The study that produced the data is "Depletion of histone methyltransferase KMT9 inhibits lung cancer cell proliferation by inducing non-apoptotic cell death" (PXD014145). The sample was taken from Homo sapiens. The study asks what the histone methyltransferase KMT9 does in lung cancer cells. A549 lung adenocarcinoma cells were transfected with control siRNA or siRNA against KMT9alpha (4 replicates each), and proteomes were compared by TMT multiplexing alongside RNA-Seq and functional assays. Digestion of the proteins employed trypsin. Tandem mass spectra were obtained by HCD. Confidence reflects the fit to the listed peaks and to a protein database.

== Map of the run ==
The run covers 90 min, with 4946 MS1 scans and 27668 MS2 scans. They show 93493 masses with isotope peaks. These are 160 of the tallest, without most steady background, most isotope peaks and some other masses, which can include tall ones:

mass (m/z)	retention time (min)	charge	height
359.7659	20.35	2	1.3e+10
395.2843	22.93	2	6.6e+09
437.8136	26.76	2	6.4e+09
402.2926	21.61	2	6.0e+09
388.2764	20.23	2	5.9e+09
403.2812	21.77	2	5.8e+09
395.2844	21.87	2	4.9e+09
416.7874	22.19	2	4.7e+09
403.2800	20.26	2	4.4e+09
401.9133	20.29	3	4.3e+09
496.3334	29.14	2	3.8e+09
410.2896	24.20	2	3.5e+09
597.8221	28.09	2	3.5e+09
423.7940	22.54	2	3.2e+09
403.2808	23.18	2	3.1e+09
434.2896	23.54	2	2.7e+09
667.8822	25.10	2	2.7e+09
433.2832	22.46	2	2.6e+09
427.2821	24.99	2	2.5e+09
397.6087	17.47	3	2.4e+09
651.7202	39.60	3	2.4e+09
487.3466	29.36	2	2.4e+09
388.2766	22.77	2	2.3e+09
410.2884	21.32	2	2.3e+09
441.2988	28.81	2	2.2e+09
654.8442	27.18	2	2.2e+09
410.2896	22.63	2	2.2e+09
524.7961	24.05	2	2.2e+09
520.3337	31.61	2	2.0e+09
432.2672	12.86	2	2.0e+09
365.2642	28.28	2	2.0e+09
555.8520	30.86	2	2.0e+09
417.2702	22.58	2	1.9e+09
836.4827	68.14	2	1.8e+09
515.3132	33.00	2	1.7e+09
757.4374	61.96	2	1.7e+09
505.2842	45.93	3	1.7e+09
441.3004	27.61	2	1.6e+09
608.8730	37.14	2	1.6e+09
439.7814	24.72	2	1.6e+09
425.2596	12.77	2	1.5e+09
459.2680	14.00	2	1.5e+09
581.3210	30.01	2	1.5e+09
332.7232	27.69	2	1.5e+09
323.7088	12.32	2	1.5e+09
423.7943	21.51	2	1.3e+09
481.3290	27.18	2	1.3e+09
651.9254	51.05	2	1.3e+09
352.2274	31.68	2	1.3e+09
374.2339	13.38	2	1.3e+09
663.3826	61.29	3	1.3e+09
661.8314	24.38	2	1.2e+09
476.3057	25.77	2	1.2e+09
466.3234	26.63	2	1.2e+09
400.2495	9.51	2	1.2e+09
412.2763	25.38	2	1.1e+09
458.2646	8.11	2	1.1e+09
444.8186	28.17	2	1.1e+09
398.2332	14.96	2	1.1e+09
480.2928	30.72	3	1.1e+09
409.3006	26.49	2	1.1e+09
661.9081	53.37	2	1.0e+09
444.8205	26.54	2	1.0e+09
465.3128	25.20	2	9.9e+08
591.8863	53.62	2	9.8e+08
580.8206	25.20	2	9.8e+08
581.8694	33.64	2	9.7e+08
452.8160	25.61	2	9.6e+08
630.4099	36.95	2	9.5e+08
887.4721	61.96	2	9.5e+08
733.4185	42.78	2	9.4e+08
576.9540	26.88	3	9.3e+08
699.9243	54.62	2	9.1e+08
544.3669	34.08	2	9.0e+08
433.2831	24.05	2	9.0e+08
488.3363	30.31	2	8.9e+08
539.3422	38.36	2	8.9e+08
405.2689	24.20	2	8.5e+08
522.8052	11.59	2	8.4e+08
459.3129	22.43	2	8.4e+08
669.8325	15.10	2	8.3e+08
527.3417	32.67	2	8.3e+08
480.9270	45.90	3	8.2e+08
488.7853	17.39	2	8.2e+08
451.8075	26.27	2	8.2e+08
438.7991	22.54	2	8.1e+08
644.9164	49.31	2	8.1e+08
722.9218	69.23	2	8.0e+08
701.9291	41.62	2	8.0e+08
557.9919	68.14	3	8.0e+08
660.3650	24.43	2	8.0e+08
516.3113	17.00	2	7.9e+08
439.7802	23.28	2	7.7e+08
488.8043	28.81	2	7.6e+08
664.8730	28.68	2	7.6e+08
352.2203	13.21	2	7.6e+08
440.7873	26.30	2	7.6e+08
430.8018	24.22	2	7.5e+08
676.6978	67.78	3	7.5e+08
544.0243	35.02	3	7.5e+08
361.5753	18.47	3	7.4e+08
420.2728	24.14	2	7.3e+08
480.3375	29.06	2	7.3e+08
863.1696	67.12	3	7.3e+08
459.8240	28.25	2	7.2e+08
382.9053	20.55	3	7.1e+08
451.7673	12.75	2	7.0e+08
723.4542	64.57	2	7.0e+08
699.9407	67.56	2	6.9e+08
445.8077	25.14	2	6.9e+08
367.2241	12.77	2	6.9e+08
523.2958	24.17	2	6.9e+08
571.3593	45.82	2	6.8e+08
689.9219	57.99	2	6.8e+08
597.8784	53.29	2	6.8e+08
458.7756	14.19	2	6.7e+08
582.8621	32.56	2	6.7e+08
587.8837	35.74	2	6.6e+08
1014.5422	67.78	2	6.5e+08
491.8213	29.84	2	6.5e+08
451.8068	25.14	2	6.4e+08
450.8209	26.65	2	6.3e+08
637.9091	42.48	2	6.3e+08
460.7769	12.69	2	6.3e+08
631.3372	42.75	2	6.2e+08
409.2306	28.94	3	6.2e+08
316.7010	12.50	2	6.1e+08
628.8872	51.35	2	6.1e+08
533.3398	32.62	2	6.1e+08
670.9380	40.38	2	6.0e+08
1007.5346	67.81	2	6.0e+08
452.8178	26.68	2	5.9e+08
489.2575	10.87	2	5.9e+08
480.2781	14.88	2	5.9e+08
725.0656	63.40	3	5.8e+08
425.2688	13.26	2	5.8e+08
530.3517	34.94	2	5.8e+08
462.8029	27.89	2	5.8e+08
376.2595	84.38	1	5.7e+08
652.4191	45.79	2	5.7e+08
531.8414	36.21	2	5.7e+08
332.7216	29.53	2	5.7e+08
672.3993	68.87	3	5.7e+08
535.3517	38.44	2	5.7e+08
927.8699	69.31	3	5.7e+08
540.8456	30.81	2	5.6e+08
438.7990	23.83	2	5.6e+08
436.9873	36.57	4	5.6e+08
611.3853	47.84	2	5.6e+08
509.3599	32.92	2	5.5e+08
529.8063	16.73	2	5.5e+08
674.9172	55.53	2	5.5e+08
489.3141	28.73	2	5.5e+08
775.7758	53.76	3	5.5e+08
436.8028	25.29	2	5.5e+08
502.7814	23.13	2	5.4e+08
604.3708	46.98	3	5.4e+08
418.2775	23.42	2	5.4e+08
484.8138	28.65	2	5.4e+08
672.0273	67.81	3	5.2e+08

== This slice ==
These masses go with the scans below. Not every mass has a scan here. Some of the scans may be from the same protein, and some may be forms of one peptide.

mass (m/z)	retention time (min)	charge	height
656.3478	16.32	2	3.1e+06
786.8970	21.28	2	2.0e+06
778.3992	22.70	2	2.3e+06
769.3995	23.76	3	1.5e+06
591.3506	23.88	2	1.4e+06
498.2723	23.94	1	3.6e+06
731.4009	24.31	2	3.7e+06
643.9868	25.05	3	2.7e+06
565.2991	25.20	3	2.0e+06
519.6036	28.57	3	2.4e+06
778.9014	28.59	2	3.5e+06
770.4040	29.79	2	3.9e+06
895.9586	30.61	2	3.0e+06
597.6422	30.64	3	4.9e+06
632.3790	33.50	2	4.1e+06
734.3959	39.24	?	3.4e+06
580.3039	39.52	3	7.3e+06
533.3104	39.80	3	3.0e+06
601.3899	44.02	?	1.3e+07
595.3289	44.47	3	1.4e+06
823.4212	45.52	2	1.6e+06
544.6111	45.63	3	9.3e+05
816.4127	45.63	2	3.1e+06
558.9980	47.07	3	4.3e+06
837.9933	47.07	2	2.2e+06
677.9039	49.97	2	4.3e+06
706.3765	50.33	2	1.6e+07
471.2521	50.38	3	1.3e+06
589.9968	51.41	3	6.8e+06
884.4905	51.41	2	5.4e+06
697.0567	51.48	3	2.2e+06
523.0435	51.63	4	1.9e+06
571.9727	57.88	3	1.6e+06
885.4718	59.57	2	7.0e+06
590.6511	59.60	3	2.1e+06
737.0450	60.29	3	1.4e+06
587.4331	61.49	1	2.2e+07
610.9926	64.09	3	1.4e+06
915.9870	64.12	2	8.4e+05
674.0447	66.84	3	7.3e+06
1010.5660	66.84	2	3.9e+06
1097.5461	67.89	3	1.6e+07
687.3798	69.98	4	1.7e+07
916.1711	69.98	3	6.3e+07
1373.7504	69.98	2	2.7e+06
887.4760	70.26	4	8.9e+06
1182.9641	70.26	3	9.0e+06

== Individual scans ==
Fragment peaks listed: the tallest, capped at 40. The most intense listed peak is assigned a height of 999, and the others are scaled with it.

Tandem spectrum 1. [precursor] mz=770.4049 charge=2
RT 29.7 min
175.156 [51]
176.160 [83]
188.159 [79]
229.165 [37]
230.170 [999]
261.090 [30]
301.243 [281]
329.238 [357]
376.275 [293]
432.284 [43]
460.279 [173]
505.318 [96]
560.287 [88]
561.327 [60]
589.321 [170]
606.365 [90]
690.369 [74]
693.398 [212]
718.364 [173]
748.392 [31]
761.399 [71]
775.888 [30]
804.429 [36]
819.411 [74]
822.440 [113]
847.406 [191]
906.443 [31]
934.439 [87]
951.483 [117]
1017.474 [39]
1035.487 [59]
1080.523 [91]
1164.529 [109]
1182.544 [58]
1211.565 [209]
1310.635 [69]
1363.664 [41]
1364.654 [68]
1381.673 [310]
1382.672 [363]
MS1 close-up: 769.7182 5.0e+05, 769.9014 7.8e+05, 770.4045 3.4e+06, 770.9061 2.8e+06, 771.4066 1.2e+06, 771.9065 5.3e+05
Peptide call: (tmt)-VMEEESTEK(tmt)
Conf.: almost certain, 99%
Could also be: -
What each peak is: intact tag (230.170), ME internal (261.090), a1 (301.243), b1 (329.238), y1 (376.275), a2 (432.284), b2 (460.279), y2 (505.318), a3 (561.327), b3 (589.321), y3 (606.365), a4 (690.369), y4 (693.398), b4 (718.364), parent-H2O^2 (761.399), y5-H2O (804.429), a5 (819.411), y5 (822.440), b5 (847.406), a6 (906.443), b6 (934.439), y6 (951.483), b7-H2O (1017.474), b7 (1035.487), y7 (1080.523), b8 (1164.529), y8 (1211.565)

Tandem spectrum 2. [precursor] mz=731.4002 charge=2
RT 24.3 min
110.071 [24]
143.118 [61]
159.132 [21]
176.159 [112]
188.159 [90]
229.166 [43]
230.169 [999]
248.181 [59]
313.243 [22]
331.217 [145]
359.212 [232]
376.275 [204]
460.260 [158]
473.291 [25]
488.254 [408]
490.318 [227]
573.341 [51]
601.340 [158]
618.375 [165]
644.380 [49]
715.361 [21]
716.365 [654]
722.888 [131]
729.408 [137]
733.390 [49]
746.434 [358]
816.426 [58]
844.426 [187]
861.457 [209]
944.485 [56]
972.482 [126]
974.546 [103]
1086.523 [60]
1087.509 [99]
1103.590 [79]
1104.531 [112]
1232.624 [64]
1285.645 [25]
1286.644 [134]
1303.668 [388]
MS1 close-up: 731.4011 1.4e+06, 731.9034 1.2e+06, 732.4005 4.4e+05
Peptide call: (tmt)-EELDQQNK(tmt)
Conf.: almost certain, 99%
Could also be: -
What each peak is: intact tag (230.169), a1 (331.217), b1 (359.212), y1 (376.275), a2 (460.260), y2-NH3 (473.291), b2 (488.254), y2 (490.318), a3 (573.341), b3 (601.340), y3 (618.375), b4 (716.365), parent-NH3^2 (722.888), y4-NH3 (729.408), y4 (746.434), a5 (816.426), b5 (844.426), y5 (861.457), a6 (944.485), b6 (972.482), y6 (974.546), b7 (1086.523), y7 (1103.590)

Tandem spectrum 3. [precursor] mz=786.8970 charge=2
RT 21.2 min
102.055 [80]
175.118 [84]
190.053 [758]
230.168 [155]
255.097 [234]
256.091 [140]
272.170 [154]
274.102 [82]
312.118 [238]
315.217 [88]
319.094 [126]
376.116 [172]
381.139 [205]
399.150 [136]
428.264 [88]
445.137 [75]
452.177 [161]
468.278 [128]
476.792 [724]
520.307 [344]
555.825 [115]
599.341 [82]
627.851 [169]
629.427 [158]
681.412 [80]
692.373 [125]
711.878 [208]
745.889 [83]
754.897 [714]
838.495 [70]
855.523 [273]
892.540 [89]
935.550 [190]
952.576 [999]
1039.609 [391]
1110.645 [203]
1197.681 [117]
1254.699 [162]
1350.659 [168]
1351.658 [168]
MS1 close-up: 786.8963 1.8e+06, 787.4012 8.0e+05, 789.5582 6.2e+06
Peptide call: (ac)-M(ox)EGSASPPEK(tmt)PR
Conf.: almost certain, 99%
Could also be: -
What each peak is: E immonium (102.055), y1 (175.118), b1 (190.053), intact tag (230.168), b2-CH4SO (255.097), EGS-H2O internal (256.091), y2 (272.170), EGS internal (274.102), b3-CH4SO (312.118), b2 (319.094), b3 (376.116), b4-CH4SO (399.150), b4-H2O (445.137), y6-NH3^2 (468.278), y6^2 (476.792), y7^2 (520.307), y8^2 (555.825), y9^2 (599.341), y10^2 (627.851), y3 (629.427), PPEK(tmt) internal (681.412), y11^2 (692.373), parent-CH4SO^2 (754.897), y5-NH3 (838.495), y5 (855.523), y6-NH3 (935.550), y6 (952.576), y7 (1039.609), y8 (1110.645), y9 (1197.681), y10 (1254.699)

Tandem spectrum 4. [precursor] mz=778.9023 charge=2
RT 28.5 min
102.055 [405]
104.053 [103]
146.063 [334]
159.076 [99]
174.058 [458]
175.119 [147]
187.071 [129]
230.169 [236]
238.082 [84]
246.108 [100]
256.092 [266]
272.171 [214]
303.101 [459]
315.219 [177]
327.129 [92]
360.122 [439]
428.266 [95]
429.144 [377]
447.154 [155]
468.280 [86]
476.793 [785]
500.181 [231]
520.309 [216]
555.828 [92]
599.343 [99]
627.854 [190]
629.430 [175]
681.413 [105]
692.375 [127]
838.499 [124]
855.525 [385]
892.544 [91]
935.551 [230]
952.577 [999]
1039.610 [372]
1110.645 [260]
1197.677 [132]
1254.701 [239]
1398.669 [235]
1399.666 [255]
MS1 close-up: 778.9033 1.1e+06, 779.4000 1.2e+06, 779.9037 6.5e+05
Against scan 3, this peptide measures about 15.99 Da lighter. Shared peaks include scan 3's y7^2, y8, y8^2, y9, y9^2, y10, y10^2 and y11^2. Shifted by that mass: that scan's b1 to 174.058, b2 to 303.101, b3 to 360.122.
Peptide call: (ac)-MEGSASPPEK(tmt)PR
Conf.: almost certain, 99%
Could also be: -
What each peak is: E immonium (102.055), M immonium (104.053), a1 (146.063), SA internal (159.076), b1 (174.058), y1 (175.119), EG internal (187.071), intact tag (230.169), SAS internal (246.108), y2 (272.171), b2 (303.101), b3 (360.122), b4-H2O (429.144), b4 (447.154), y6-NH3^2 (468.280), y6^2 (476.793), b5-H2O (500.181), y7^2 (520.309), y8^2 (555.828), y9^2 (599.343), y10^2 (627.854), y3 (629.430), PPEK(tmt) internal (681.413), y11^2 (692.375), y5-NH3 (838.499), y5 (855.525), y6-NH3 (935.551), y6 (952.577), y7 (1039.610), y8 (1110.645), y9 (1197.677), y10 (1254.701)

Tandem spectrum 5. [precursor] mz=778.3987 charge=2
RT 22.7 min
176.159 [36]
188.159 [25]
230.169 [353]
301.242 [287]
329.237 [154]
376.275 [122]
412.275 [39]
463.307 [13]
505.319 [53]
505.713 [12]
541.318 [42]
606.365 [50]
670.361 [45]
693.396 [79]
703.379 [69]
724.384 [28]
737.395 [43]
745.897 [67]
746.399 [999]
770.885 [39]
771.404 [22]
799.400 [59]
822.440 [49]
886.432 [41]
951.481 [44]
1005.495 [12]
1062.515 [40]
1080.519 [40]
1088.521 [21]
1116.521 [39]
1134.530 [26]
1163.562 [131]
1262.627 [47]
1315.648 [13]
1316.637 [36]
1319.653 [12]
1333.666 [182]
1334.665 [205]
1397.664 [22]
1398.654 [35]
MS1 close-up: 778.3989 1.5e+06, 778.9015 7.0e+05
Relative to scan 1, the neutral mass is about 15.99 Da heavier. Recurring here: that scan's b1, y1, y2, y3, y4, y5, y6 and y7.
Peptide call: (tmt)-VM(ox)EEESTEK(tmt)
Conf.: almost certain, 99%
Could also be: -
What each peak is: intact tag (230.169), a1 (301.242), b1 (329.237), y1 (376.275), b2-CH4SO (412.275), y2 (505.319), b3-CH4SO (541.318), y3 (606.365), b4-CH4SO (670.361), y4 (693.396), parent-CH4SO^2 (746.399), b5-CH4SO (799.400), y5 (822.440), b6-CH4SO (886.432), y6 (951.481), y7-H2O (1062.515), y7 (1080.519), b8-CH4SO (1116.521), y8-CH4SO (1163.562)

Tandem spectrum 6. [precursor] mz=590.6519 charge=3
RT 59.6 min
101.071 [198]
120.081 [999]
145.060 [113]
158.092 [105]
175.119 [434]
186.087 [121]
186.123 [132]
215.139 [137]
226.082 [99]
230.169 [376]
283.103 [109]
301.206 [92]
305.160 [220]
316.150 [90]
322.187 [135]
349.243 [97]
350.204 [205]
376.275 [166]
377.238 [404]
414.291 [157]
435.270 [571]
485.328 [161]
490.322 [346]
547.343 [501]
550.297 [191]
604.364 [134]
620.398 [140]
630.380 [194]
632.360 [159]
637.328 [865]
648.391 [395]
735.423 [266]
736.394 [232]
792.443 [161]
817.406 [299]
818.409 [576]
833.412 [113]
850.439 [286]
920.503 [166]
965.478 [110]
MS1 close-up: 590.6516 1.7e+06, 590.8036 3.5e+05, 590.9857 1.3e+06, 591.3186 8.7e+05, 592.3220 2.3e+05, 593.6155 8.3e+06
Peptide call: (tmt)-FLGTSGQNVSDIFR
Conf.: almost certain, 99%
Could also be: -
What each peak is: Q immonium (101.071), F immonium (120.081), SG internal (145.060), y1-NH3 (158.092), y1 (175.119), GQ internal (186.087), intact tag (230.169), y2-NH3 (305.160), SDI internal (316.150), y2 (322.187), a1 (349.243), b1 (377.238), y3 (435.270), b2 (490.322), b3 (547.343), y4 (550.297), a4 (620.398), b4-H2O (630.380), y5 (637.328), b4 (648.391), b5 (735.423), y6 (736.394), b6 (792.443), y7-NH3 (833.412), y7 (850.439), b7 (920.503)

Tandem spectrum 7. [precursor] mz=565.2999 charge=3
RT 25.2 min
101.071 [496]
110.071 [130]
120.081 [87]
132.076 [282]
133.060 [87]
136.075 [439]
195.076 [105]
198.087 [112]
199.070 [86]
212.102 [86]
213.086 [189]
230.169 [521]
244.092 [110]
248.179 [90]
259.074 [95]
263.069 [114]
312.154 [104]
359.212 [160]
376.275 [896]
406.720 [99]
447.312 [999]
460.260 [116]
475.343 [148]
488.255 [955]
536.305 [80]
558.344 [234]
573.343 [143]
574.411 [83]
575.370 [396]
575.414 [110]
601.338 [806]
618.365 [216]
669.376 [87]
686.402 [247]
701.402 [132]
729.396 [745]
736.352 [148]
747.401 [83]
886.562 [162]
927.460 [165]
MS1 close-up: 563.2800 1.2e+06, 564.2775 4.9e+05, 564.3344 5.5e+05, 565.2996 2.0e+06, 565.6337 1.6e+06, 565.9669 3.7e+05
Peptide call: (tmt)-EELQM(ox)DQQAK(tmt)
Conf.: almost certain, 99%
Could also be: -
What each peak is: Q immonium (101.071), intact tag (230.169), DQ internal (244.092), M(ox)D internal (263.069), b1 (359.212), y1 (376.275), y2 (447.312), a2 (460.260), b2 (488.255), y3-NH3 (558.344), a3 (573.343), y3 (575.370), b3 (601.338), y4-NH3 (686.402), a4 (701.402), b4 (729.396), b6-CH4SO (927.460)

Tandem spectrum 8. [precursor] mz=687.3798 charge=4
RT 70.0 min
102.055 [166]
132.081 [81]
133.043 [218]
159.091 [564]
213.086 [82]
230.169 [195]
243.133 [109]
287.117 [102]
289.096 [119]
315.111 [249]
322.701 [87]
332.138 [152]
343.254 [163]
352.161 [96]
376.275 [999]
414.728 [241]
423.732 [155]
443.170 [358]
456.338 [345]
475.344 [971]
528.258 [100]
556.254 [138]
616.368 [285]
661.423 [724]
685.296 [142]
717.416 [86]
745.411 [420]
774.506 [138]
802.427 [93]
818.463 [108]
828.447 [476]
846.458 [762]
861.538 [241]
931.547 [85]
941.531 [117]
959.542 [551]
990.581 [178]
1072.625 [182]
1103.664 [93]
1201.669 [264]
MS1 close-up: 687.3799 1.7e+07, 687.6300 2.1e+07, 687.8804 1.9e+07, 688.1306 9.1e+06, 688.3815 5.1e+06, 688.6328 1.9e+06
Peptide call: (tmt)-LLC(cam)ETLLEPGC(cam)QLESLWVK(tmt)
Conf.: almost certain, 99%
Could also be: -
What each peak is: E immonium (102.055), C(cam) immonium (133.043), W immonium (159.091), intact tag (230.169), LE internal (243.133), C(cam)Q internal (289.096), PGC(cam) internal (315.111), y3-NH3^2 (322.701), b1 (343.254), y1 (376.275), PGC(cam)Q internal (443.170), b2 (456.338), y2 (475.344), PGC(cam)QL internal (556.254), b3 (616.368), y3 (661.423), PGC(cam)QLE internal (685.296), a4 (717.416), b4 (745.411), y4 (774.506), a5 (818.463), b5-H2O (828.447), b5 (846.458), y5 (861.538), a6 (931.547), b6-H2O (941.531), b6 (959.542), y6 (990.581), b7 (1072.625), y7 (1103.664), b8 (1201.669)

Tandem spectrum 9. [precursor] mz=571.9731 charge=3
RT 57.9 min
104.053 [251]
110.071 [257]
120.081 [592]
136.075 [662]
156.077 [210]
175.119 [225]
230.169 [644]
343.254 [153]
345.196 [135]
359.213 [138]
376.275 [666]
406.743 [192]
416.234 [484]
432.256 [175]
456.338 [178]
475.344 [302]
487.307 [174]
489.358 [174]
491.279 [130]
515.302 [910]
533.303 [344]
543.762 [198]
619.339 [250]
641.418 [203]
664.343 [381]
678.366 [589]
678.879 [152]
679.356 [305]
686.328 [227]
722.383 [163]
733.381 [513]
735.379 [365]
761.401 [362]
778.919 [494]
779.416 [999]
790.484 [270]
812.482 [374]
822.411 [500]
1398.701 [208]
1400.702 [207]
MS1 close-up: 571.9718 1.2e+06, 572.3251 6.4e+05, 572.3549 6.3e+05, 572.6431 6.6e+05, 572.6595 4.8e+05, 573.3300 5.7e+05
Peptide call: (tmt)-DAVYTLSAMTSGIR
Conf.: almost certain, 99%
Could also be: -
What each peak is: M immonium (104.053), Y immonium (136.075), y1 (175.119), intact tag (230.169), b1 (345.196), b2 (416.234), y4 (432.256), a3 (487.307), b3 (515.302), y5 (533.303), y6 (664.343), b4 (678.366), y7 (735.379), b5-H2O (761.401), b5 (779.416), y8 (822.411)

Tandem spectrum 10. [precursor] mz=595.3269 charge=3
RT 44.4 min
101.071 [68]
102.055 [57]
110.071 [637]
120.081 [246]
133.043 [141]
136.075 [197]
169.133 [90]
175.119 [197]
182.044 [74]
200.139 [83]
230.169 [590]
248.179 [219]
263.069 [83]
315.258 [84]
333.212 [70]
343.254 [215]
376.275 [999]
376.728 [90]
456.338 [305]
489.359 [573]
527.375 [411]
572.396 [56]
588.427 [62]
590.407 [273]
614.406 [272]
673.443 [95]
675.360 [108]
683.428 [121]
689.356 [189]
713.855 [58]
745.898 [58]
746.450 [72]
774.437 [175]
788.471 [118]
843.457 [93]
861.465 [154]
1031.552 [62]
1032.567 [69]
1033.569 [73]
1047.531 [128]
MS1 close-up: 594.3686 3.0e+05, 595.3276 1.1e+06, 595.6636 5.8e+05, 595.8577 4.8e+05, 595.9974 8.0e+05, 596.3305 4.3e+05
Peptide call: (tmt)-LLASC(cam)SADM(ox)TIK(tmt)
Conf.: almost certain, 99%
Could also be: -
What each peak is: C(cam) immonium (133.043), intact tag (230.169), DM(ox) internal (263.069), a1 (315.258), b1 (343.254), y1 (376.275), b2 (456.338), y2 (489.359), b3 (527.375), y3-H2O (572.396), y3 (590.407), b4 (614.406), y4-CH4SO (673.443), b5 (774.437), y5-CH4SO (788.471), b6-H2O (843.457), b6 (861.465), b8 (1047.531)

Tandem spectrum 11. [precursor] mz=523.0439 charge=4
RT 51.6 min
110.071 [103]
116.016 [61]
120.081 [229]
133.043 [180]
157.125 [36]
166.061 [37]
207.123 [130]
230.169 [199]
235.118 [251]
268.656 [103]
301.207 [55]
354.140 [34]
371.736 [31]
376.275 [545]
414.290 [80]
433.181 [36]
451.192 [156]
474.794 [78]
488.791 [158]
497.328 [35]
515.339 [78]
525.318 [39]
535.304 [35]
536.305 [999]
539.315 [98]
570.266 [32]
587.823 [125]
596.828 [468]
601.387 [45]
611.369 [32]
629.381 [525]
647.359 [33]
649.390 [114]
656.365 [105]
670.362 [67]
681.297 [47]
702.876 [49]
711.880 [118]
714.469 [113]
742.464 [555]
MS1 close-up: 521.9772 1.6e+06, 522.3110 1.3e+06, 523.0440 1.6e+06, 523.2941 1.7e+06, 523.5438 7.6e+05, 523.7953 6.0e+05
Peptide call: (tmt)-ALTNLPHTDFTLC(cam)K(tmt)
Conf.: almost certain, 99%
Could also be: -
What each peak is: H immonium (110.071), F immonium (120.081), C(cam) immonium (133.043), PH-CO internal (207.123), intact tag (230.169), PH internal (235.118), y2^2 (268.656), b1 (301.207), HTD internal (354.140), y1 (376.275), b2 (414.290), PHTD internal (451.192), b7^2 (488.791), b3-H2O (497.328), b3 (515.339), y2 (536.305), b8^2 (539.315), b9-H2O^2 (587.823), b9^2 (596.828), a4 (601.387), b4-H2O (611.369), b4 (629.381), y3 (649.390), b10^2 (670.362), b11-H2O^2 (711.880), a5 (714.469), b5 (742.464)

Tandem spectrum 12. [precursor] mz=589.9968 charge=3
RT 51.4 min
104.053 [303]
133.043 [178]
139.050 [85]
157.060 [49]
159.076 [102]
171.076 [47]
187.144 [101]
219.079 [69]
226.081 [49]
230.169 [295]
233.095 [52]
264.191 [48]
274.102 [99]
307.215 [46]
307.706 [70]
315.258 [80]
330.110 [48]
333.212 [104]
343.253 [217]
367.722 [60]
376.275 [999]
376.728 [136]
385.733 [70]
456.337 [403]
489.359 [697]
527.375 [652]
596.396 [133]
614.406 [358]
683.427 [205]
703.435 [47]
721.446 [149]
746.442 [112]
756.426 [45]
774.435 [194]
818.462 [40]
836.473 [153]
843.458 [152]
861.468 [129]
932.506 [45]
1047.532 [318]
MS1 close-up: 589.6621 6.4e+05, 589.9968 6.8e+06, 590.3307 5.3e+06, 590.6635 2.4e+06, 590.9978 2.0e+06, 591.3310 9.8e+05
Relative to scan 10, the neutral mass is about 15.99 Da lighter. Recurring here: scan 10's b2, b3, b4, b5, b6, b8, y1 and y2.
Peptide call: (tmt)-LLASC(cam)SADMTIK(tmt)
Conf.: almost certain, 99%
Could also be: -
What each peak is: M immonium (104.053), C(cam) immonium (133.043), AS internal (159.076), intact tag (230.169), MT internal (233.095), SAD internal (274.102), a1 (315.258), b1 (343.253), y1 (376.275), b2 (456.337), y2 (489.359), b3 (527.375), b4-H2O (596.396), b4 (614.406), y4-H2O (703.435), y4 (721.446), a5 (746.442), b5-H2O (756.426), b5 (774.435), y5-H2O (818.462), y5 (836.473), b6-H2O (843.458), b6 (861.468), b7 (932.506), b8 (1047.532)

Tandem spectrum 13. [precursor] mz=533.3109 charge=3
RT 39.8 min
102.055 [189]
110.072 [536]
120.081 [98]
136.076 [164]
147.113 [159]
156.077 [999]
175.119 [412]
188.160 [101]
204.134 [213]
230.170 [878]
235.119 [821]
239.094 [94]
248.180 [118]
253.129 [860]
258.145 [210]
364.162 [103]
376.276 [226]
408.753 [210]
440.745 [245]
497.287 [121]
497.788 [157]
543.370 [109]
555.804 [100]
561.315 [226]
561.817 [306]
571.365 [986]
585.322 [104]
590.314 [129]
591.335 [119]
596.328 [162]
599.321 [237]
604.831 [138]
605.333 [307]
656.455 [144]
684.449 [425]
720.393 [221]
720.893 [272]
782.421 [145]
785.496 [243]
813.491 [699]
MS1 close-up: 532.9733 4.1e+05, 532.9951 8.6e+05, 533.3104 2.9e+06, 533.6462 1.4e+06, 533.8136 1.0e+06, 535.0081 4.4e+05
Peptide call: (tmt)-NK(tmt)DYMSIIR
Conf.: highly likely, 95%
Could also be: -
What each peak is: Y immonium (136.076), y1 (175.119), intact tag (230.170), b3^2 (408.753), b5^2 (555.804), b6-H2O^2 (590.314), b6^2 (599.321), b2-NH3 (684.449), y6 (782.421)

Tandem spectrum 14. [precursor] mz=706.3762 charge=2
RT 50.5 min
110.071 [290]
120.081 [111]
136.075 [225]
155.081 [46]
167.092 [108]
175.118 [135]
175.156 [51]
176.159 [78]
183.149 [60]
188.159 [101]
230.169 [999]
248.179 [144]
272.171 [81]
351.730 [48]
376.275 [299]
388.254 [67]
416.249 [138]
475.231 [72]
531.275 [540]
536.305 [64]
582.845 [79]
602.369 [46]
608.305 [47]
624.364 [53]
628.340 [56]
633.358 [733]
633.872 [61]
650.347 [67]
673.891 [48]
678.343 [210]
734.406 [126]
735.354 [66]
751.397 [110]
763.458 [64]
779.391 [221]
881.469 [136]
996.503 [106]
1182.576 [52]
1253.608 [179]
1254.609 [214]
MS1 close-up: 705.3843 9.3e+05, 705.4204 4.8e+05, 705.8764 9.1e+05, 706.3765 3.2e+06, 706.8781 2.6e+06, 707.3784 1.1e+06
Peptide call: (tmt)-WDFTPC(cam)K(tmt)
Conf.: almost certain, 99%
Could also be: -
What each peak is: F immonium (120.081), intact tag (230.169), y1 (376.275), a1 (388.254), b1 (416.249), b2 (531.275), y2 (536.305), y3 (633.358), a3 (650.347), b3 (678.343), y4 (734.406), a4 (751.397), b4 (779.391), y5 (881.469), y6 (996.503)

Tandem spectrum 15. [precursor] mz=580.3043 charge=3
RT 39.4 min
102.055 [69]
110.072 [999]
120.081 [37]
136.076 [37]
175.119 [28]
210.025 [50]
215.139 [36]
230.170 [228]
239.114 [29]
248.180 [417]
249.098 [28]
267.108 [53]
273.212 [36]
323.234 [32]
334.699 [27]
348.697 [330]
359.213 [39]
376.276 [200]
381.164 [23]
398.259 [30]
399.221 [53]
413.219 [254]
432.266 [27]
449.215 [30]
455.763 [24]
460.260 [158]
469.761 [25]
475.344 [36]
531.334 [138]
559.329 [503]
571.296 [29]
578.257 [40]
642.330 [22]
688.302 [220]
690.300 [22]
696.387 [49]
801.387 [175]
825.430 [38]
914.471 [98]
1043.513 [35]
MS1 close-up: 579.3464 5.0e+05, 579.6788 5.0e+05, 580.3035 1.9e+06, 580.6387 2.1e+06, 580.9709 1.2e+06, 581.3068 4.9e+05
Peptide call: (tmt)-DLQQEAETYRTR
Conf.: more likely than not, 80%
Could also be: -
What each peak is: E immonium (102.055), Y immonium (136.076), y1 (175.119), intact tag (230.170), y5^2 (348.697), y6^2 (413.219), y3 (432.266), y5 (696.387), y6 (825.430), b6 (914.471), b7 (1043.513)

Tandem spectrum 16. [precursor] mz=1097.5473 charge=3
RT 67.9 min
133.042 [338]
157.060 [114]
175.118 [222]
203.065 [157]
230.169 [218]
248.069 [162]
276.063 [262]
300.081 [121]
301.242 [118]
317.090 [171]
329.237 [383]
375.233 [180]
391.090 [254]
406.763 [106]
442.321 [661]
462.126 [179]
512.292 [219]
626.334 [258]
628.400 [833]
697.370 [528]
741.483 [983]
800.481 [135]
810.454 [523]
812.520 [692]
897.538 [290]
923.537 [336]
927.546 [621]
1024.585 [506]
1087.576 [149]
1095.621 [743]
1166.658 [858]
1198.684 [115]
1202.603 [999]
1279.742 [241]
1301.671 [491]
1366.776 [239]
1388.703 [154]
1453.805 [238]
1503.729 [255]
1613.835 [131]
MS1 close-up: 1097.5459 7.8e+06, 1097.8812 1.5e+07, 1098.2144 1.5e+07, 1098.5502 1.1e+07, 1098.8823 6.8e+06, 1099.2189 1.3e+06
Peptide call: (tmt)-VLWLADC(cam)DVSDSSC(cam)SSLAATLLANHSLR
Conf.: almost certain, 99%
Could also be: -
What each peak is: C(cam) immonium (133.042), y1 (175.118), SD internal (203.065), intact tag (230.169), SC(cam) internal (248.069), DC(cam) internal (276.063), a1 (301.242), b1 (329.237), y3 (375.233), DC(cam)D internal (391.090), b2 (442.321), ADC(cam)D internal (462.126), y4 (512.292), y5 (626.334), b3 (628.400), y6 (697.370), b4 (741.483), y7 (810.454), b5 (812.520), y8 (923.537), b6 (927.546), y9 (1024.585), b7 (1087.576), y10 (1095.621), y11 (1166.658), b8 (1202.603), y12 (1279.742), b9 (1301.671), y13 (1366.776), b10 (1388.703), y14 (1453.805), b11 (1503.729), y15 (1613.835)

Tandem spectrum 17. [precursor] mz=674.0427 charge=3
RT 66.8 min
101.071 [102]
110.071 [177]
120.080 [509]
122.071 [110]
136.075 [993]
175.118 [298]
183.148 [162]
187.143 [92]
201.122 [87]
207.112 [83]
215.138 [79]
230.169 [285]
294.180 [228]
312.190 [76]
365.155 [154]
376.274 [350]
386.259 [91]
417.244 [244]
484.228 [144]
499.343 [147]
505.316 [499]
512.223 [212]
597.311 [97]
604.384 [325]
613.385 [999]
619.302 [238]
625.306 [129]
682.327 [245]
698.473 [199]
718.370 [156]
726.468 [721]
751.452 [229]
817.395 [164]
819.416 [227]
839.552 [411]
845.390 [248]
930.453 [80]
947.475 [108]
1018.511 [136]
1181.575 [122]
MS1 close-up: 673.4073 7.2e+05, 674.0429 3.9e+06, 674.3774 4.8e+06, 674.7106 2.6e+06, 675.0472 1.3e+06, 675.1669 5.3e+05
Peptide call: (tmt)-VGLNLLYAQTVSDIER
Conf.: highly likely, 90%
Could also be: -
What each peak is: Q immonium (101.071), Y immonium (136.075), y1 (175.118), TV internal (201.122), intact tag (230.169), b2 (386.259), y3 (417.244), b3 (499.343), b4 (613.385), y5 (619.302), a5 (698.473), y6 (718.370), b5 (726.468), y7 (819.416), b6 (839.552), y8-NH3 (930.453), y8 (947.475), y9 (1018.511), y10 (1181.575)

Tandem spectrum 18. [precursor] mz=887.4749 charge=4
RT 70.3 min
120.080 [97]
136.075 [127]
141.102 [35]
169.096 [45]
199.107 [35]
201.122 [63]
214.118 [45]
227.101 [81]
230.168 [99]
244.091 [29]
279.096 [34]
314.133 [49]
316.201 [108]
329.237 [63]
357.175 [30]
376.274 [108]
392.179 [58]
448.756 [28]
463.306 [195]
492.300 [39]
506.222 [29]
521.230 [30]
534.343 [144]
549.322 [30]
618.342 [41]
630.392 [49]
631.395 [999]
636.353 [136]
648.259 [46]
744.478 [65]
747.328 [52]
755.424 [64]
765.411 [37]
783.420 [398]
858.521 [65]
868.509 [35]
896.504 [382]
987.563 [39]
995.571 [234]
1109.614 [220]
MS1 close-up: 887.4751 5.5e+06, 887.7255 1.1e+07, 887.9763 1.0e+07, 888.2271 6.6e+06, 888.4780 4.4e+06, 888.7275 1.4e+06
Peptide call: (tmt)-VYGSFLVNPESGYNVSLLYDLENLPASK(tmt)
Conf.: almost certain, 99%
Could also be: -
What each peak is: F immonium (120.080), Y immonium (136.075), PA-CO internal (141.102), PA internal (169.096), PE-CO internal (199.107), SL internal (201.122), VN internal (214.118), PE internal (227.101), intact tag (230.168), EN internal (244.091), YD internal (279.096), PES internal (314.133), y4^2 (316.201), b1 (329.237), LEN internal (357.175), y1 (376.274), LYD internal (392.179), y2 (463.306), b2 (492.300), y3 (534.343), b3 (549.322), b4-H2O (618.342), y4 (631.395), b4 (636.353), PESGYN internal (648.259), y5 (744.478), a5 (755.424), b5-H2O (765.411), b5 (783.420), y6 (858.521), a6 (868.509), b6 (896.504), y7 (987.563), b7 (995.571), b8 (1109.614)

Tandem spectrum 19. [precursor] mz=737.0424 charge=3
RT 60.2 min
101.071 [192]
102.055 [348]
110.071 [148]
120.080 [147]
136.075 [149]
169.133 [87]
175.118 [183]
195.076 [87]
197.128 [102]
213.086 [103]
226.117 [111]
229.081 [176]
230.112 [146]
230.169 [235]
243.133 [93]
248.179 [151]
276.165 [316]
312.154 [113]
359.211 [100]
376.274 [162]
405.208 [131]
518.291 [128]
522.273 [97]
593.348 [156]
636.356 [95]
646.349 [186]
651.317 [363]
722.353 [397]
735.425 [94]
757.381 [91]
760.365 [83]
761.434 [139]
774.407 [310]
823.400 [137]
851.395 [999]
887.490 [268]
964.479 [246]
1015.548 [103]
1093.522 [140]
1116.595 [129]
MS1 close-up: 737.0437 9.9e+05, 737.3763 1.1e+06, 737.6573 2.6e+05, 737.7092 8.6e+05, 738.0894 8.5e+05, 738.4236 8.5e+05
Peptide call: (tmt)-EYEAELETQLQQIETR
Conf.: almost certain, 99%
Could also be: -
What each peak is: Q immonium (101.071), E immonium (102.055), Y immonium (136.075), y1 (175.118), TQ internal (230.112), intact tag (230.169), EL internal (243.133), y2 (276.165), b1 (359.211), y3 (405.208), y4 (518.291), b2 (522.273), y5 (646.349), b3 (651.317), b4 (722.353), y6-NH3 (757.381), y6 (774.407), a5 (823.400), b5 (851.395), y7 (887.490), b6 (964.479), y8 (1015.548), b7 (1093.522), y9 (1116.595)

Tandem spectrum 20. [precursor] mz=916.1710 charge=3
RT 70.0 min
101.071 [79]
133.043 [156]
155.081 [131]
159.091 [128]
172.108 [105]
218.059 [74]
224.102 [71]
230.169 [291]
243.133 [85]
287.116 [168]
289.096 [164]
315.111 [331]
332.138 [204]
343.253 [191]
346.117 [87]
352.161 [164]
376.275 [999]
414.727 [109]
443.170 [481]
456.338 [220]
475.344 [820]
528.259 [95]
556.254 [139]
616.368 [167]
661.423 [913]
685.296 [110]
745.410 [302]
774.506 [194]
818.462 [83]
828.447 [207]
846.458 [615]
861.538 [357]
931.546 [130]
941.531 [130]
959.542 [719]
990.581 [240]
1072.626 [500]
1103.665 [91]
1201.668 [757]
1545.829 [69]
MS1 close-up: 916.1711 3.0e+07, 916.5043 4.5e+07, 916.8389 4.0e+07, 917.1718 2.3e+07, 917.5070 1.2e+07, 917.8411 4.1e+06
The same neutral mass as scan 8, in a different charge state and at about the same time. Shared peaks include that scan's b8, y1, y2, y3, y4, y5, y6 and y7.
Peptide call: (tmt)-LLC(cam)ETLLEPGC(cam)QLESLWVK(tmt)
Conf.: almost certain, 99%
Could also be: -
What each peak is: Q immonium (101.071), C(cam) immonium (133.043), PG internal (155.081), W immonium (159.091), GC(cam) internal (218.059), intact tag (230.169), LE internal (243.133), C(cam)Q internal (289.096), PGC(cam) internal (315.111), b1 (343.253), GC(cam)Q internal (346.117), y1 (376.275), PGC(cam)Q internal (443.170), b2 (456.338), y2 (475.344), PGC(cam)QL internal (556.254), b3 (616.368), y3 (661.423), PGC(cam)QLE internal (685.296), b4 (745.410), y4 (774.506), a5 (818.462), b5-H2O (828.447), b5 (846.458), y5 (861.538), a6 (931.546), b6-H2O (941.531), b6 (959.542), y6 (990.581), b7 (1072.626), y7 (1103.665), b8 (1201.668), y11 (1545.829)

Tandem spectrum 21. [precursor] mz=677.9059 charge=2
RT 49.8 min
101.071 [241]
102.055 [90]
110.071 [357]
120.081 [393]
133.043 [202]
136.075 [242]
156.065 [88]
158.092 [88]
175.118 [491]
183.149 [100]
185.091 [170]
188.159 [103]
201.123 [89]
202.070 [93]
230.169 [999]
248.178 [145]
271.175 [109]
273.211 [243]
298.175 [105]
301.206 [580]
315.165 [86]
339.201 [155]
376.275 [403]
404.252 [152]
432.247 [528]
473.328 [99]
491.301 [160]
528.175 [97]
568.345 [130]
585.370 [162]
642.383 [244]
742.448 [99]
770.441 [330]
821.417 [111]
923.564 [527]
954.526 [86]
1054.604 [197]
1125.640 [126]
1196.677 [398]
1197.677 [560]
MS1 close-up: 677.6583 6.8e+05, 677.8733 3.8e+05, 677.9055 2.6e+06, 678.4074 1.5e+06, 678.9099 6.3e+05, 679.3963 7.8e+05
Peptide call: (tmt)-AMPLQPSILR
Conf.: almost certain, 99%
Could also be: -
What each peak is: Q immonium (101.071), y1-NH3 (158.092), y1 (175.118), PS internal (185.091), SI internal (201.123), intact tag (230.169), y2-NH3 (271.175), a1 (273.211), PSI internal (298.175), b1 (301.206), PLQ internal (339.201), a2 (404.252), b2 (432.247), y5-NH3 (568.345), y5 (585.370), b4 (642.383), a5 (742.448), b5 (770.441), y8 (923.564), b7 (954.526), y9 (1054.604)

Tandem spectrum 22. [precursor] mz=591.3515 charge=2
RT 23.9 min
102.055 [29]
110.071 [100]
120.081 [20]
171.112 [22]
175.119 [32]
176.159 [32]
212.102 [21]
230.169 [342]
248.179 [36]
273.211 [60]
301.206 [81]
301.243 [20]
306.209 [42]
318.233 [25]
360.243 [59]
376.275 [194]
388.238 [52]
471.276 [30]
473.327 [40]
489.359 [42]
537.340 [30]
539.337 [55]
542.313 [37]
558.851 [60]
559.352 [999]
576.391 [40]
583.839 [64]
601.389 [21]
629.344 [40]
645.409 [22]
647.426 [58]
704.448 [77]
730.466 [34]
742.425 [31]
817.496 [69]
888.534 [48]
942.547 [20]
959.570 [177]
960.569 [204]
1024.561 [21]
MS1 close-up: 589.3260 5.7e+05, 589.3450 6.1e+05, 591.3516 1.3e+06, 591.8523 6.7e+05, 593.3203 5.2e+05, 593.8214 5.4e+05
Peptide call: (tmt)-ASM(ox)ASLK(tmt)
Conf.: almost certain, 99%
Could also be: -
What each peak is: intact tag (230.169), a1 (273.211), b1 (301.206), a2 (360.243), y1 (376.275), b2 (388.238), b3-CH4SO (471.276), y2 (489.359), b4-CH4SO (542.313), parent-CH4SO^2 (559.352), y3 (576.391), b5-CH4SO (629.344), y4 (647.426), y5-CH4SO (730.466), b6-CH4SO (742.425), y6-CH4SO (817.496)

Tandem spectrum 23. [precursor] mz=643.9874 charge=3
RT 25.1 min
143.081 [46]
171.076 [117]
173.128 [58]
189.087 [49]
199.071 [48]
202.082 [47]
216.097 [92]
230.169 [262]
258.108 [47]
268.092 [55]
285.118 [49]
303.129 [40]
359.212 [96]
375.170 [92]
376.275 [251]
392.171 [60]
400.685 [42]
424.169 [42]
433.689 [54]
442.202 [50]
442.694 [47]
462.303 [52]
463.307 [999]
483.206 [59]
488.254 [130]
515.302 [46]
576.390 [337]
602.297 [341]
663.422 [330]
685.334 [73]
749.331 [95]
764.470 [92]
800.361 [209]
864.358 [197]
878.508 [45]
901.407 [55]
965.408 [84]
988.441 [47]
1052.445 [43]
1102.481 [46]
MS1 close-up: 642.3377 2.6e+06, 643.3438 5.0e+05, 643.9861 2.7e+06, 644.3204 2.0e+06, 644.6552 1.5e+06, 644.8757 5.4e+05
Peptide call: (tmt)-EENM(ox)DTSNTSISK(tmt)
Conf.: almost certain, 99%
Could also be: -
What each peak is: TS-H2O internal (171.076), TS internal (189.087), SN internal (202.082), NT internal (216.097), intact tag (230.169), TSN-H2O internal (285.118), TSN internal (303.129), b1 (359.212), y1 (376.275), y2 (463.307), b2 (488.254), y3 (576.390), b3 (602.297), y4 (663.422), b4-CH4SO (685.334), b4 (749.331), y5 (764.470), b5-CH4SO (800.361), b5 (864.358), y6 (878.508), b6-CH4SO (901.407), b6 (965.408), b7-CH4SO (988.441), b7 (1052.445), b8-CH4SO (1102.481)

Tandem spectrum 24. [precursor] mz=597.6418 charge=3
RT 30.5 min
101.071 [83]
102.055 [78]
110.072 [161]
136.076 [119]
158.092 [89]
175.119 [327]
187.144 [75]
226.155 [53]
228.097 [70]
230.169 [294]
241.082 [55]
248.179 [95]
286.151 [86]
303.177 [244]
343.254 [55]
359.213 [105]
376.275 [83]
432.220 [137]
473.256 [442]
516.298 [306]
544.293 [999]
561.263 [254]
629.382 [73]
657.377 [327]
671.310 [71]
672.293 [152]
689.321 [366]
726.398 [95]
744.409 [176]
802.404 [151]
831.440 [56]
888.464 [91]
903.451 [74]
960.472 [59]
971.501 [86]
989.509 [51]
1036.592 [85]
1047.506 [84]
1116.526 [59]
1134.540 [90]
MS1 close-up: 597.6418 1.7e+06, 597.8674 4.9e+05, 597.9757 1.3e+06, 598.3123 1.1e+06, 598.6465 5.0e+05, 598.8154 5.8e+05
Peptide call: (tmt)-ENALSSGTLQEEQR
Conf.: almost certain, 99%
Could also be: -
What each peak is: Q immonium (101.071), E immonium (102.055), y1-NH3 (158.092), y1 (175.119), intact tag (230.169), y2-NH3 (286.151), y2 (303.177), b1 (359.213), y3 (432.220), b2 (473.256), a3 (516.298), b3 (544.293), y4 (561.263), a4 (629.382), b4 (657.377), y5-H2O (671.310), y5-NH3 (672.293), y5 (689.321), b5-H2O (726.398), b5 (744.409), y6 (802.404), b6 (831.440), b7 (888.464), y7 (903.451), y8 (960.472), b8-H2O (971.501), b8 (989.509), y9 (1047.506), y10-H2O (1116.526), y10 (1134.540)

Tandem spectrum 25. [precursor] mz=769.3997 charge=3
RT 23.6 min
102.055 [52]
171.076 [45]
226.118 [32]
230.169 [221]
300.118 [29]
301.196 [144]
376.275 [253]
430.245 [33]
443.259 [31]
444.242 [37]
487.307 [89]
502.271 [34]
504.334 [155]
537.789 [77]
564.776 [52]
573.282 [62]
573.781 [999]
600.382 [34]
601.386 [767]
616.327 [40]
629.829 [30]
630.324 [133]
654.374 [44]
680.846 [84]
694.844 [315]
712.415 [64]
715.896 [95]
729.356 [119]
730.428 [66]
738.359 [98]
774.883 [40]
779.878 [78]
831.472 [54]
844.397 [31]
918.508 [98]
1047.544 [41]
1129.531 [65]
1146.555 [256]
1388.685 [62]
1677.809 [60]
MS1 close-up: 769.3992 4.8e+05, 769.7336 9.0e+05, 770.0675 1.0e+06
Peptide call: (tmt)-SRPTSEGSDIESTEPQK(tmt)
Conf.: almost certain, 99%
Could also be: -
What each peak is: E immonium (102.055), PQ internal (226.118), intact tag (230.169), y3^2 (301.196), y1 (376.275), b6^2 (444.242), y2-NH3 (487.307), y2 (504.334), b9-H2O^2 (564.776), b9^2 (573.781), y3 (601.386), b10^2 (630.324), b4-NH3 (654.374), b11^2 (694.844), y4-H2O (712.415), b12-H2O^2 (729.356), y4 (730.428), b12^2 (738.359), y12^2 (774.883), b13-H2O^2 (779.878), y5 (831.472), b14-H2O^2 (844.397), y6 (918.508), y7 (1047.544), b9-NH3 (1129.531), b9 (1146.555), b11 (1388.685)

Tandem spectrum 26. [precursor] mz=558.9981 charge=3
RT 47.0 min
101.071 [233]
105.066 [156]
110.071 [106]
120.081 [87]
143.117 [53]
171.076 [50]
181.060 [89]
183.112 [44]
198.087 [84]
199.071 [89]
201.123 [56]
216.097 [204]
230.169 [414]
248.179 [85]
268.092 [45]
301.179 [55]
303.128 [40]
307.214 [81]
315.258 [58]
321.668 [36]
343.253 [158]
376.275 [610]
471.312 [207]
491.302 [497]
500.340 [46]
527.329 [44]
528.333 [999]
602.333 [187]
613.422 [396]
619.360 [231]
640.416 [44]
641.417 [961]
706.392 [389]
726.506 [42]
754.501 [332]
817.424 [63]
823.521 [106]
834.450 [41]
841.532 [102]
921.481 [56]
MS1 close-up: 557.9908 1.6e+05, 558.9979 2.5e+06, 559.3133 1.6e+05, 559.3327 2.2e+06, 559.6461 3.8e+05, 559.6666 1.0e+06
Peptide call: (tmt)-LQGILSQSQDK(tmt)
Conf.: almost certain, 99%
Could also be: -
What each peak is: Q immonium (101.071), LS-H2O internal (183.112), SQ-H2O internal (198.087), LS internal (201.123), SQ internal (216.097), intact tag (230.169), y3-H2O^2 (301.179), SQS internal (303.128), a1 (315.258), b1 (343.253), y1 (376.275), b2 (471.312), y2 (491.302), a3 (500.340), b3 (528.333), y3-NH3 (602.333), a4 (613.422), y3 (619.360), b4 (641.417), y4 (706.392), a5 (726.506), b5 (754.501), y5-NH3 (817.424), b6-H2O (823.521), y5 (834.450), b6 (841.532), y6 (921.481)

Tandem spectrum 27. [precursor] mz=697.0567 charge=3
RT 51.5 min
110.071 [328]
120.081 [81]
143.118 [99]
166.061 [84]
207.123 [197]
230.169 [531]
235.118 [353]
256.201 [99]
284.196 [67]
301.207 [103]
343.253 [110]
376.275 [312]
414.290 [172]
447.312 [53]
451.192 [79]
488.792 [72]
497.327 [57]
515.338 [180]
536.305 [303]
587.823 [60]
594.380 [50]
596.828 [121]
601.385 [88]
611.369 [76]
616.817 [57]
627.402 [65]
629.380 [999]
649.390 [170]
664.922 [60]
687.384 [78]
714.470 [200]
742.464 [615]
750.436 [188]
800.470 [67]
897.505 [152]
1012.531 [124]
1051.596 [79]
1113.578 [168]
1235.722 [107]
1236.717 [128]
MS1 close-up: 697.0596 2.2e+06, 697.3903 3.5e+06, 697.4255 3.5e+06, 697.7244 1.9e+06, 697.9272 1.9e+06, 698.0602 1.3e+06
The same neutral mass as scan 11, at another charge and at about the same time. Shared peaks include that scan's b3, b4, b5, b7^2, b9^2, y1, y2 and y3.
Peptide call: (tmt)-ALTNLPHTDFTLC(cam)K(tmt)
Conf.: almost certain, 99%
Could also be: -
What each peak is: H immonium (110.071), F immonium (120.081), PH-CO internal (207.123), intact tag (230.169), PH internal (235.118), b1 (301.207), y1 (376.275), b2 (414.290), PHTD internal (451.192), b7^2 (488.792), b3-H2O (497.327), b3 (515.338), y2 (536.305), b9-H2O^2 (587.823), b9^2 (596.828), a4 (601.385), b4-H2O (611.369), y8-H2O^2 (616.817), b4 (629.380), y3 (649.390), a5 (714.470), b5 (742.464), y4 (750.436), y5 (897.505), y6 (1012.531), y7 (1113.578)

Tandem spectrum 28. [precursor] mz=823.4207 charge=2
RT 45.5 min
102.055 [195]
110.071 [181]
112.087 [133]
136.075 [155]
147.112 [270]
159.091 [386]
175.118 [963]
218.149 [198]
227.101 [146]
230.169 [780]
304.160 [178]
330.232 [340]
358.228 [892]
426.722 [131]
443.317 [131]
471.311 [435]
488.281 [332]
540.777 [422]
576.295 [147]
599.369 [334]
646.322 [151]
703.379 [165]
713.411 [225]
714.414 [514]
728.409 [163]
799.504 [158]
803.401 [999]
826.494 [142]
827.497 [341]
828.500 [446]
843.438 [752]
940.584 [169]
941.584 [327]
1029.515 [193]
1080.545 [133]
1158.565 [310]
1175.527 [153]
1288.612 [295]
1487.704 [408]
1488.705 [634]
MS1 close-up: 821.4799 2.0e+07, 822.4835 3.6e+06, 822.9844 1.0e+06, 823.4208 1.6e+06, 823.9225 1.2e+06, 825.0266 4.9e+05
Peptide call: (tmt)-QIQEDWELAER
Conf.: almost certain, 99%
Could also be: -
What each peak is: E immonium (102.055), R-NH3 immonium (112.087), W immonium (159.091), y1 (175.118), intact tag (230.169), y2 (304.160), a1 (330.232), b1 (358.228), a2 (443.317), b2 (471.311), y4 (488.281), b3 (599.369), b4 (728.409), y6 (803.401), b5 (843.438), b6 (1029.515), b7 (1158.565), y9 (1175.527), y10 (1288.612)

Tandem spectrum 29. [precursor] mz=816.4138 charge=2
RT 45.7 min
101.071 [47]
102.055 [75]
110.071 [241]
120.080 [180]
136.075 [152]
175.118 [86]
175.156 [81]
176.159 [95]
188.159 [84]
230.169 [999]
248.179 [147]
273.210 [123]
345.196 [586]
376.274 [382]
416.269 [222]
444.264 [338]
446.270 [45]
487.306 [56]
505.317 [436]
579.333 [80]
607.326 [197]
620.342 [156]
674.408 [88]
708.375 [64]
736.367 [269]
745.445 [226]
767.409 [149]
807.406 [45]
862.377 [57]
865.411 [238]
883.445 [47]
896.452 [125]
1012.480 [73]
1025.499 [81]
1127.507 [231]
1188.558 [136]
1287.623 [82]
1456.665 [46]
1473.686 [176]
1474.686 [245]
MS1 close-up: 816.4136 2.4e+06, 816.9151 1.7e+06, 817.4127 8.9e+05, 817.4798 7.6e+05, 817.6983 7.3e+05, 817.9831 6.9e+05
Peptide call: (tmt)-DVYEEFDEK(tmt)
Conf.: almost certain, 99%
Could also be: -
What each peak is: E immonium (102.055), F immonium (120.080), Y immonium (136.075), intact tag (230.169), b1 (345.196), y1 (376.274), a2 (416.269), b2 (444.264), y2-H2O (487.306), y2 (505.317), a3 (579.333), b3 (607.326), y3 (620.342), a4 (708.375), b4 (736.367), y4 (767.409), parent-H2O^2 (807.406), b5 (865.411), y5 (896.452), b6 (1012.480), y6 (1025.499), b7 (1127.507), y7 (1188.558), y8 (1287.623)

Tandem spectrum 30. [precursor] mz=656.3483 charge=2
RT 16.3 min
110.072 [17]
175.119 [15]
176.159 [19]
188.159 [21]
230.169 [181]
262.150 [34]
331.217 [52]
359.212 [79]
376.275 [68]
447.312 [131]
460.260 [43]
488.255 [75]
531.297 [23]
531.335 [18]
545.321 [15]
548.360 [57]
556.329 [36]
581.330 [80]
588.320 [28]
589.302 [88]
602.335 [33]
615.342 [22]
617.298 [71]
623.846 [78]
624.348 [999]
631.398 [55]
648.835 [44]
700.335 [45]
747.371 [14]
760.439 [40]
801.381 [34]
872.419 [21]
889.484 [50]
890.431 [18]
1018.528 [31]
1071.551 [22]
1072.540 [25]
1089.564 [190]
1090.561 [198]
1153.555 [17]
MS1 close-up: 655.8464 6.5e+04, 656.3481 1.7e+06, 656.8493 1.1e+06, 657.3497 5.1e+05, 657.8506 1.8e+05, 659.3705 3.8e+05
Peptide call: (tmt)-EEEM(ox)TAK(tmt)
Conf.: almost certain, 99%
Could also be: -
What each peak is: intact tag (230.169), a1 (331.217), b1 (359.212), y1 (376.275), y2 (447.312), a2 (460.260), b2 (488.255), y3-NH3 (531.335), y3 (548.360), a3 (589.302), b3 (617.298), parent-CH4SO^2 (624.348), y4-CH4SO (631.398), b4-CH4SO (700.335), y5-CH4SO (760.439), b5-CH4SO (801.381), b6-CH4SO (872.419), y6-CH4SO (889.484)

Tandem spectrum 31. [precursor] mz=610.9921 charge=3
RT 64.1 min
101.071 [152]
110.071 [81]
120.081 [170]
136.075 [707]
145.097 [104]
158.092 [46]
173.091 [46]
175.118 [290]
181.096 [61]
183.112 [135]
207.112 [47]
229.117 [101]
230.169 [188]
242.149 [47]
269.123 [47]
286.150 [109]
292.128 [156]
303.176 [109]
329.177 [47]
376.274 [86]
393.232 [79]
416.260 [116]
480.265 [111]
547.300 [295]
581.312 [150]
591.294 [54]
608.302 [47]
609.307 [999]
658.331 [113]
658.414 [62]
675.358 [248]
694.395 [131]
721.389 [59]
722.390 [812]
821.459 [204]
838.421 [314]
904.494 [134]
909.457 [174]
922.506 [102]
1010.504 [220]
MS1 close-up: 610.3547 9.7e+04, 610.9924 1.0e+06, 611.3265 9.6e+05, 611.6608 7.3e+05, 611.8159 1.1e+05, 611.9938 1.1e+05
Peptide call: (tmt)-YSELVTAYQMLQR
Conf.: almost certain, 99%
Could also be: -
What each peak is: Q immonium (101.071), Y immonium (136.075), TA-CO internal (145.097), y1-NH3 (158.092), TA internal (173.091), y1 (175.118), intact tag (230.169), LQ internal (242.149), y2-NH3 (286.150), YQ internal (292.128), y2 (303.176), b1 (393.232), y3 (416.260), b2 (480.265), y4 (547.300), a3 (581.312), b3-H2O (591.294), b3 (609.307), y5-NH3 (658.331), y5 (675.358), a4 (694.395), b4 (722.390), b5 (821.459), y6 (838.421), b6-H2O (904.494), y7 (909.457), b6 (922.506), y8 (1010.504)

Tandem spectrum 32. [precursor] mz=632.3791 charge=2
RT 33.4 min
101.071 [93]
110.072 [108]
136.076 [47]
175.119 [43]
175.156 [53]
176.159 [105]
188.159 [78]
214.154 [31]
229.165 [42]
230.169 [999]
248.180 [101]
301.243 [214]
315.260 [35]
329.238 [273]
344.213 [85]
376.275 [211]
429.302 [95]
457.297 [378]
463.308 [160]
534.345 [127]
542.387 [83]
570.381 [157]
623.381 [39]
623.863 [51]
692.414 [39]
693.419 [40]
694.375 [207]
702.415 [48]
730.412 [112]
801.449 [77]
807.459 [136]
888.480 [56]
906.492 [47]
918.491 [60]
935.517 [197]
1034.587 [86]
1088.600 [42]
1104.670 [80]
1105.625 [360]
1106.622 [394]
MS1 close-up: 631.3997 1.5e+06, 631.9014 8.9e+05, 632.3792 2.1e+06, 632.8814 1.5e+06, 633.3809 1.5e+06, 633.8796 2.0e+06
Peptide call: (tmt)-VQLC(cam)ASK(tmt)
Conf.: almost certain, 99%
Could also be: -
What each peak is: Q immonium (101.071), intact tag (230.169), a1 (301.243), b1 (329.238), y1 (376.275), a2 (429.302), b2 (457.297), y2 (463.308), y3 (534.345), a3 (542.387), b3 (570.381), parent-NH3^2 (623.863), y4 (694.375), a4 (702.415), b4 (730.412), b5 (801.449), y5 (807.459), b6 (888.480), y6-NH3 (918.491), y6 (935.517)

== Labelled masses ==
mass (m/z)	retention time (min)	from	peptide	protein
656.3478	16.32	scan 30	(tmt)-EEEM(ox)TAK(tmt)	GOLGA4
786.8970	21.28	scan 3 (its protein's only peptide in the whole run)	(ac)-M(ox)EGSASPPEK(tmt)PR	SLC46A1 (rests on one peptide)
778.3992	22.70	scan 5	(tmt)-VM(ox)EEESTEK(tmt)	LARP7
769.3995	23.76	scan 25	(tmt)-SRPTSEGSDIESTEPQK(tmt)	LARP7
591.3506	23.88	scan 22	(tmt)-ASM(ox)ASLK(tmt)	LARP7
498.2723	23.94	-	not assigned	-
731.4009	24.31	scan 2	(tmt)-EELDQQNK(tmt)	GOLGA4
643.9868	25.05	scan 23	(tmt)-EENM(ox)DTSNTSISK(tmt)	LARP7
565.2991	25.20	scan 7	(tmt)-EELQM(ox)DQQAK(tmt)	GOLGA4
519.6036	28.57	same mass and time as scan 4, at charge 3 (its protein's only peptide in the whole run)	(ac)-MEGSASPPEK(tmt)PR	SLC46A1 (rests on one peptide)
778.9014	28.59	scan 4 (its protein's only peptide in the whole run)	(ac)-MEGSASPPEK(tmt)PR	SLC46A1 (rests on one peptide)
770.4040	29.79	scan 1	(tmt)-VMEEESTEK(tmt)	LARP7
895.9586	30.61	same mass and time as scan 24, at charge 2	(tmt)-ENALSSGTLQEEQR	AKAP13
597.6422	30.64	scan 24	(tmt)-ENALSSGTLQEEQR	AKAP13
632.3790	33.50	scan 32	(tmt)-VQLC(cam)ASK(tmt)	AKAP13
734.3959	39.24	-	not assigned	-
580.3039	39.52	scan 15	(tmt)-DLQQEAETYRTR (uncertain)	GOLGA4, if the peptide is right
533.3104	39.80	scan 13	(tmt)-NK(tmt)DYMSIIR	GNE
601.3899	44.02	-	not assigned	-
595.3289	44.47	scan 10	(tmt)-LLASC(cam)SADM(ox)TIK(tmt)	PAFAH1B1
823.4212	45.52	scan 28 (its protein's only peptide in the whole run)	(tmt)-QIQEDWELAER	RABGEF1 (rests on one peptide)
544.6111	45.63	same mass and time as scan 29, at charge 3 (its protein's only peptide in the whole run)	(tmt)-DVYEEFDEK(tmt)	POLA1 (rests on one peptide)
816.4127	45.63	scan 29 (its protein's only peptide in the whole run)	(tmt)-DVYEEFDEK(tmt)	POLA1 (rests on one peptide)
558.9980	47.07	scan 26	(tmt)-LQGILSQSQDK(tmt)	GOLGA4
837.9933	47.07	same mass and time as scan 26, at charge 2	(tmt)-LQGILSQSQDK(tmt)	GOLGA4
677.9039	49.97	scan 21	(tmt)-AMPLQPSILR	POLD2
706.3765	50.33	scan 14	(tmt)-WDFTPC(cam)K(tmt)	ATP6V1A
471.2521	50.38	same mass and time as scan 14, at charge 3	(tmt)-WDFTPC(cam)K(tmt)	ATP6V1A
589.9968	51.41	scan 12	(tmt)-LLASC(cam)SADMTIK(tmt)	PAFAH1B1
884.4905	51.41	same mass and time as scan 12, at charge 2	(tmt)-LLASC(cam)SADMTIK(tmt)	PAFAH1B1
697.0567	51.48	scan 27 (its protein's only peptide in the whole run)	(tmt)-ALTNLPHTDFTLC(cam)K(tmt)	EIF3K (rests on one peptide)
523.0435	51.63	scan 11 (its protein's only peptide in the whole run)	(tmt)-ALTNLPHTDFTLC(cam)K(tmt)	EIF3K (rests on one peptide)
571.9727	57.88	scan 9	(tmt)-DAVYTLSAMTSGIR	TRIOBP
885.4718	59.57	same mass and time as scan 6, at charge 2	(tmt)-FLGTSGQNVSDIFR	POLD2
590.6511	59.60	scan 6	(tmt)-FLGTSGQNVSDIFR	POLD2
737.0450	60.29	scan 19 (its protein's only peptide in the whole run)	(tmt)-EYEAELETQLQQIETR	NDE1 (rests on one peptide)
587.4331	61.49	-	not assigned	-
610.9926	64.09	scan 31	(tmt)-YSELVTAYQMLQR	GOLGA4
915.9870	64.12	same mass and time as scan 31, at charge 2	(tmt)-YSELVTAYQMLQR	GOLGA4
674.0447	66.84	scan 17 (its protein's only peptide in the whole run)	(tmt)-VGLNLLYAQTVSDIER	SNX17 (rests on one peptide)
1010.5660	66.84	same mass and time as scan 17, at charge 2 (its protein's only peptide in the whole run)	(tmt)-VGLNLLYAQTVSDIER	SNX17 (rests on one peptide)
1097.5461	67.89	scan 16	(tmt)-VLWLADC(cam)DVSDSSC(cam)SSLAATLLANHSLR	RNH1
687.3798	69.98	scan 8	(tmt)-LLC(cam)ETLLEPGC(cam)QLESLWVK(tmt)	RNH1
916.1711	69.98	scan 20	(tmt)-LLC(cam)ETLLEPGC(cam)QLESLWVK(tmt)	RNH1
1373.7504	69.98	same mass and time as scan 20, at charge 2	(tmt)-LLC(cam)ETLLEPGC(cam)QLESLWVK(tmt)	RNH1
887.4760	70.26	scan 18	(tmt)-VYGSFLVNPESGYNVSLLYDLENLPASK(tmt)	ARPC2
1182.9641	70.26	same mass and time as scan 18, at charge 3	(tmt)-VYGSFLVNPESGYNVSLLYDLENLPASK(tmt)	ARPC2

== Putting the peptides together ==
- Scans 1, 5, 22, 23 and 25: 4 peptides of La-related protein 7 (LARP7, Q4G0J3). These scans cover residues 11-19, 238-250, 254-270 and 397-403 of its 582 residues.
- Scans 2, 7, 26, 30 and 31: 5 peptides of Golgin subfamily A member 4 (GOLGA4, Q13439). These scans cover residues 157-169, 174-184, 194-203, 1486-1493 and 2067-2073 of its 2230 residues. Scan 15 may belong here too.
- Scans 6 and 21: 2 peptides of DNA polymerase delta subunit 2 (POLD2, P49005). These scans cover residues 100-109 and 341-354 of its 469 residues.
- Scans 8, 16 and 20: 2 peptides of Ribonuclease inhibitor (RNH1, P13489). These scans cover residues 303-321 and 374-401 of its 461 residues.
- Scans 24 and 32: 2 peptides of A-kinase anchor protein 13 (AKAP13, Q12802). These scans cover residues 70-76 and 939-952 of its 2813 residues.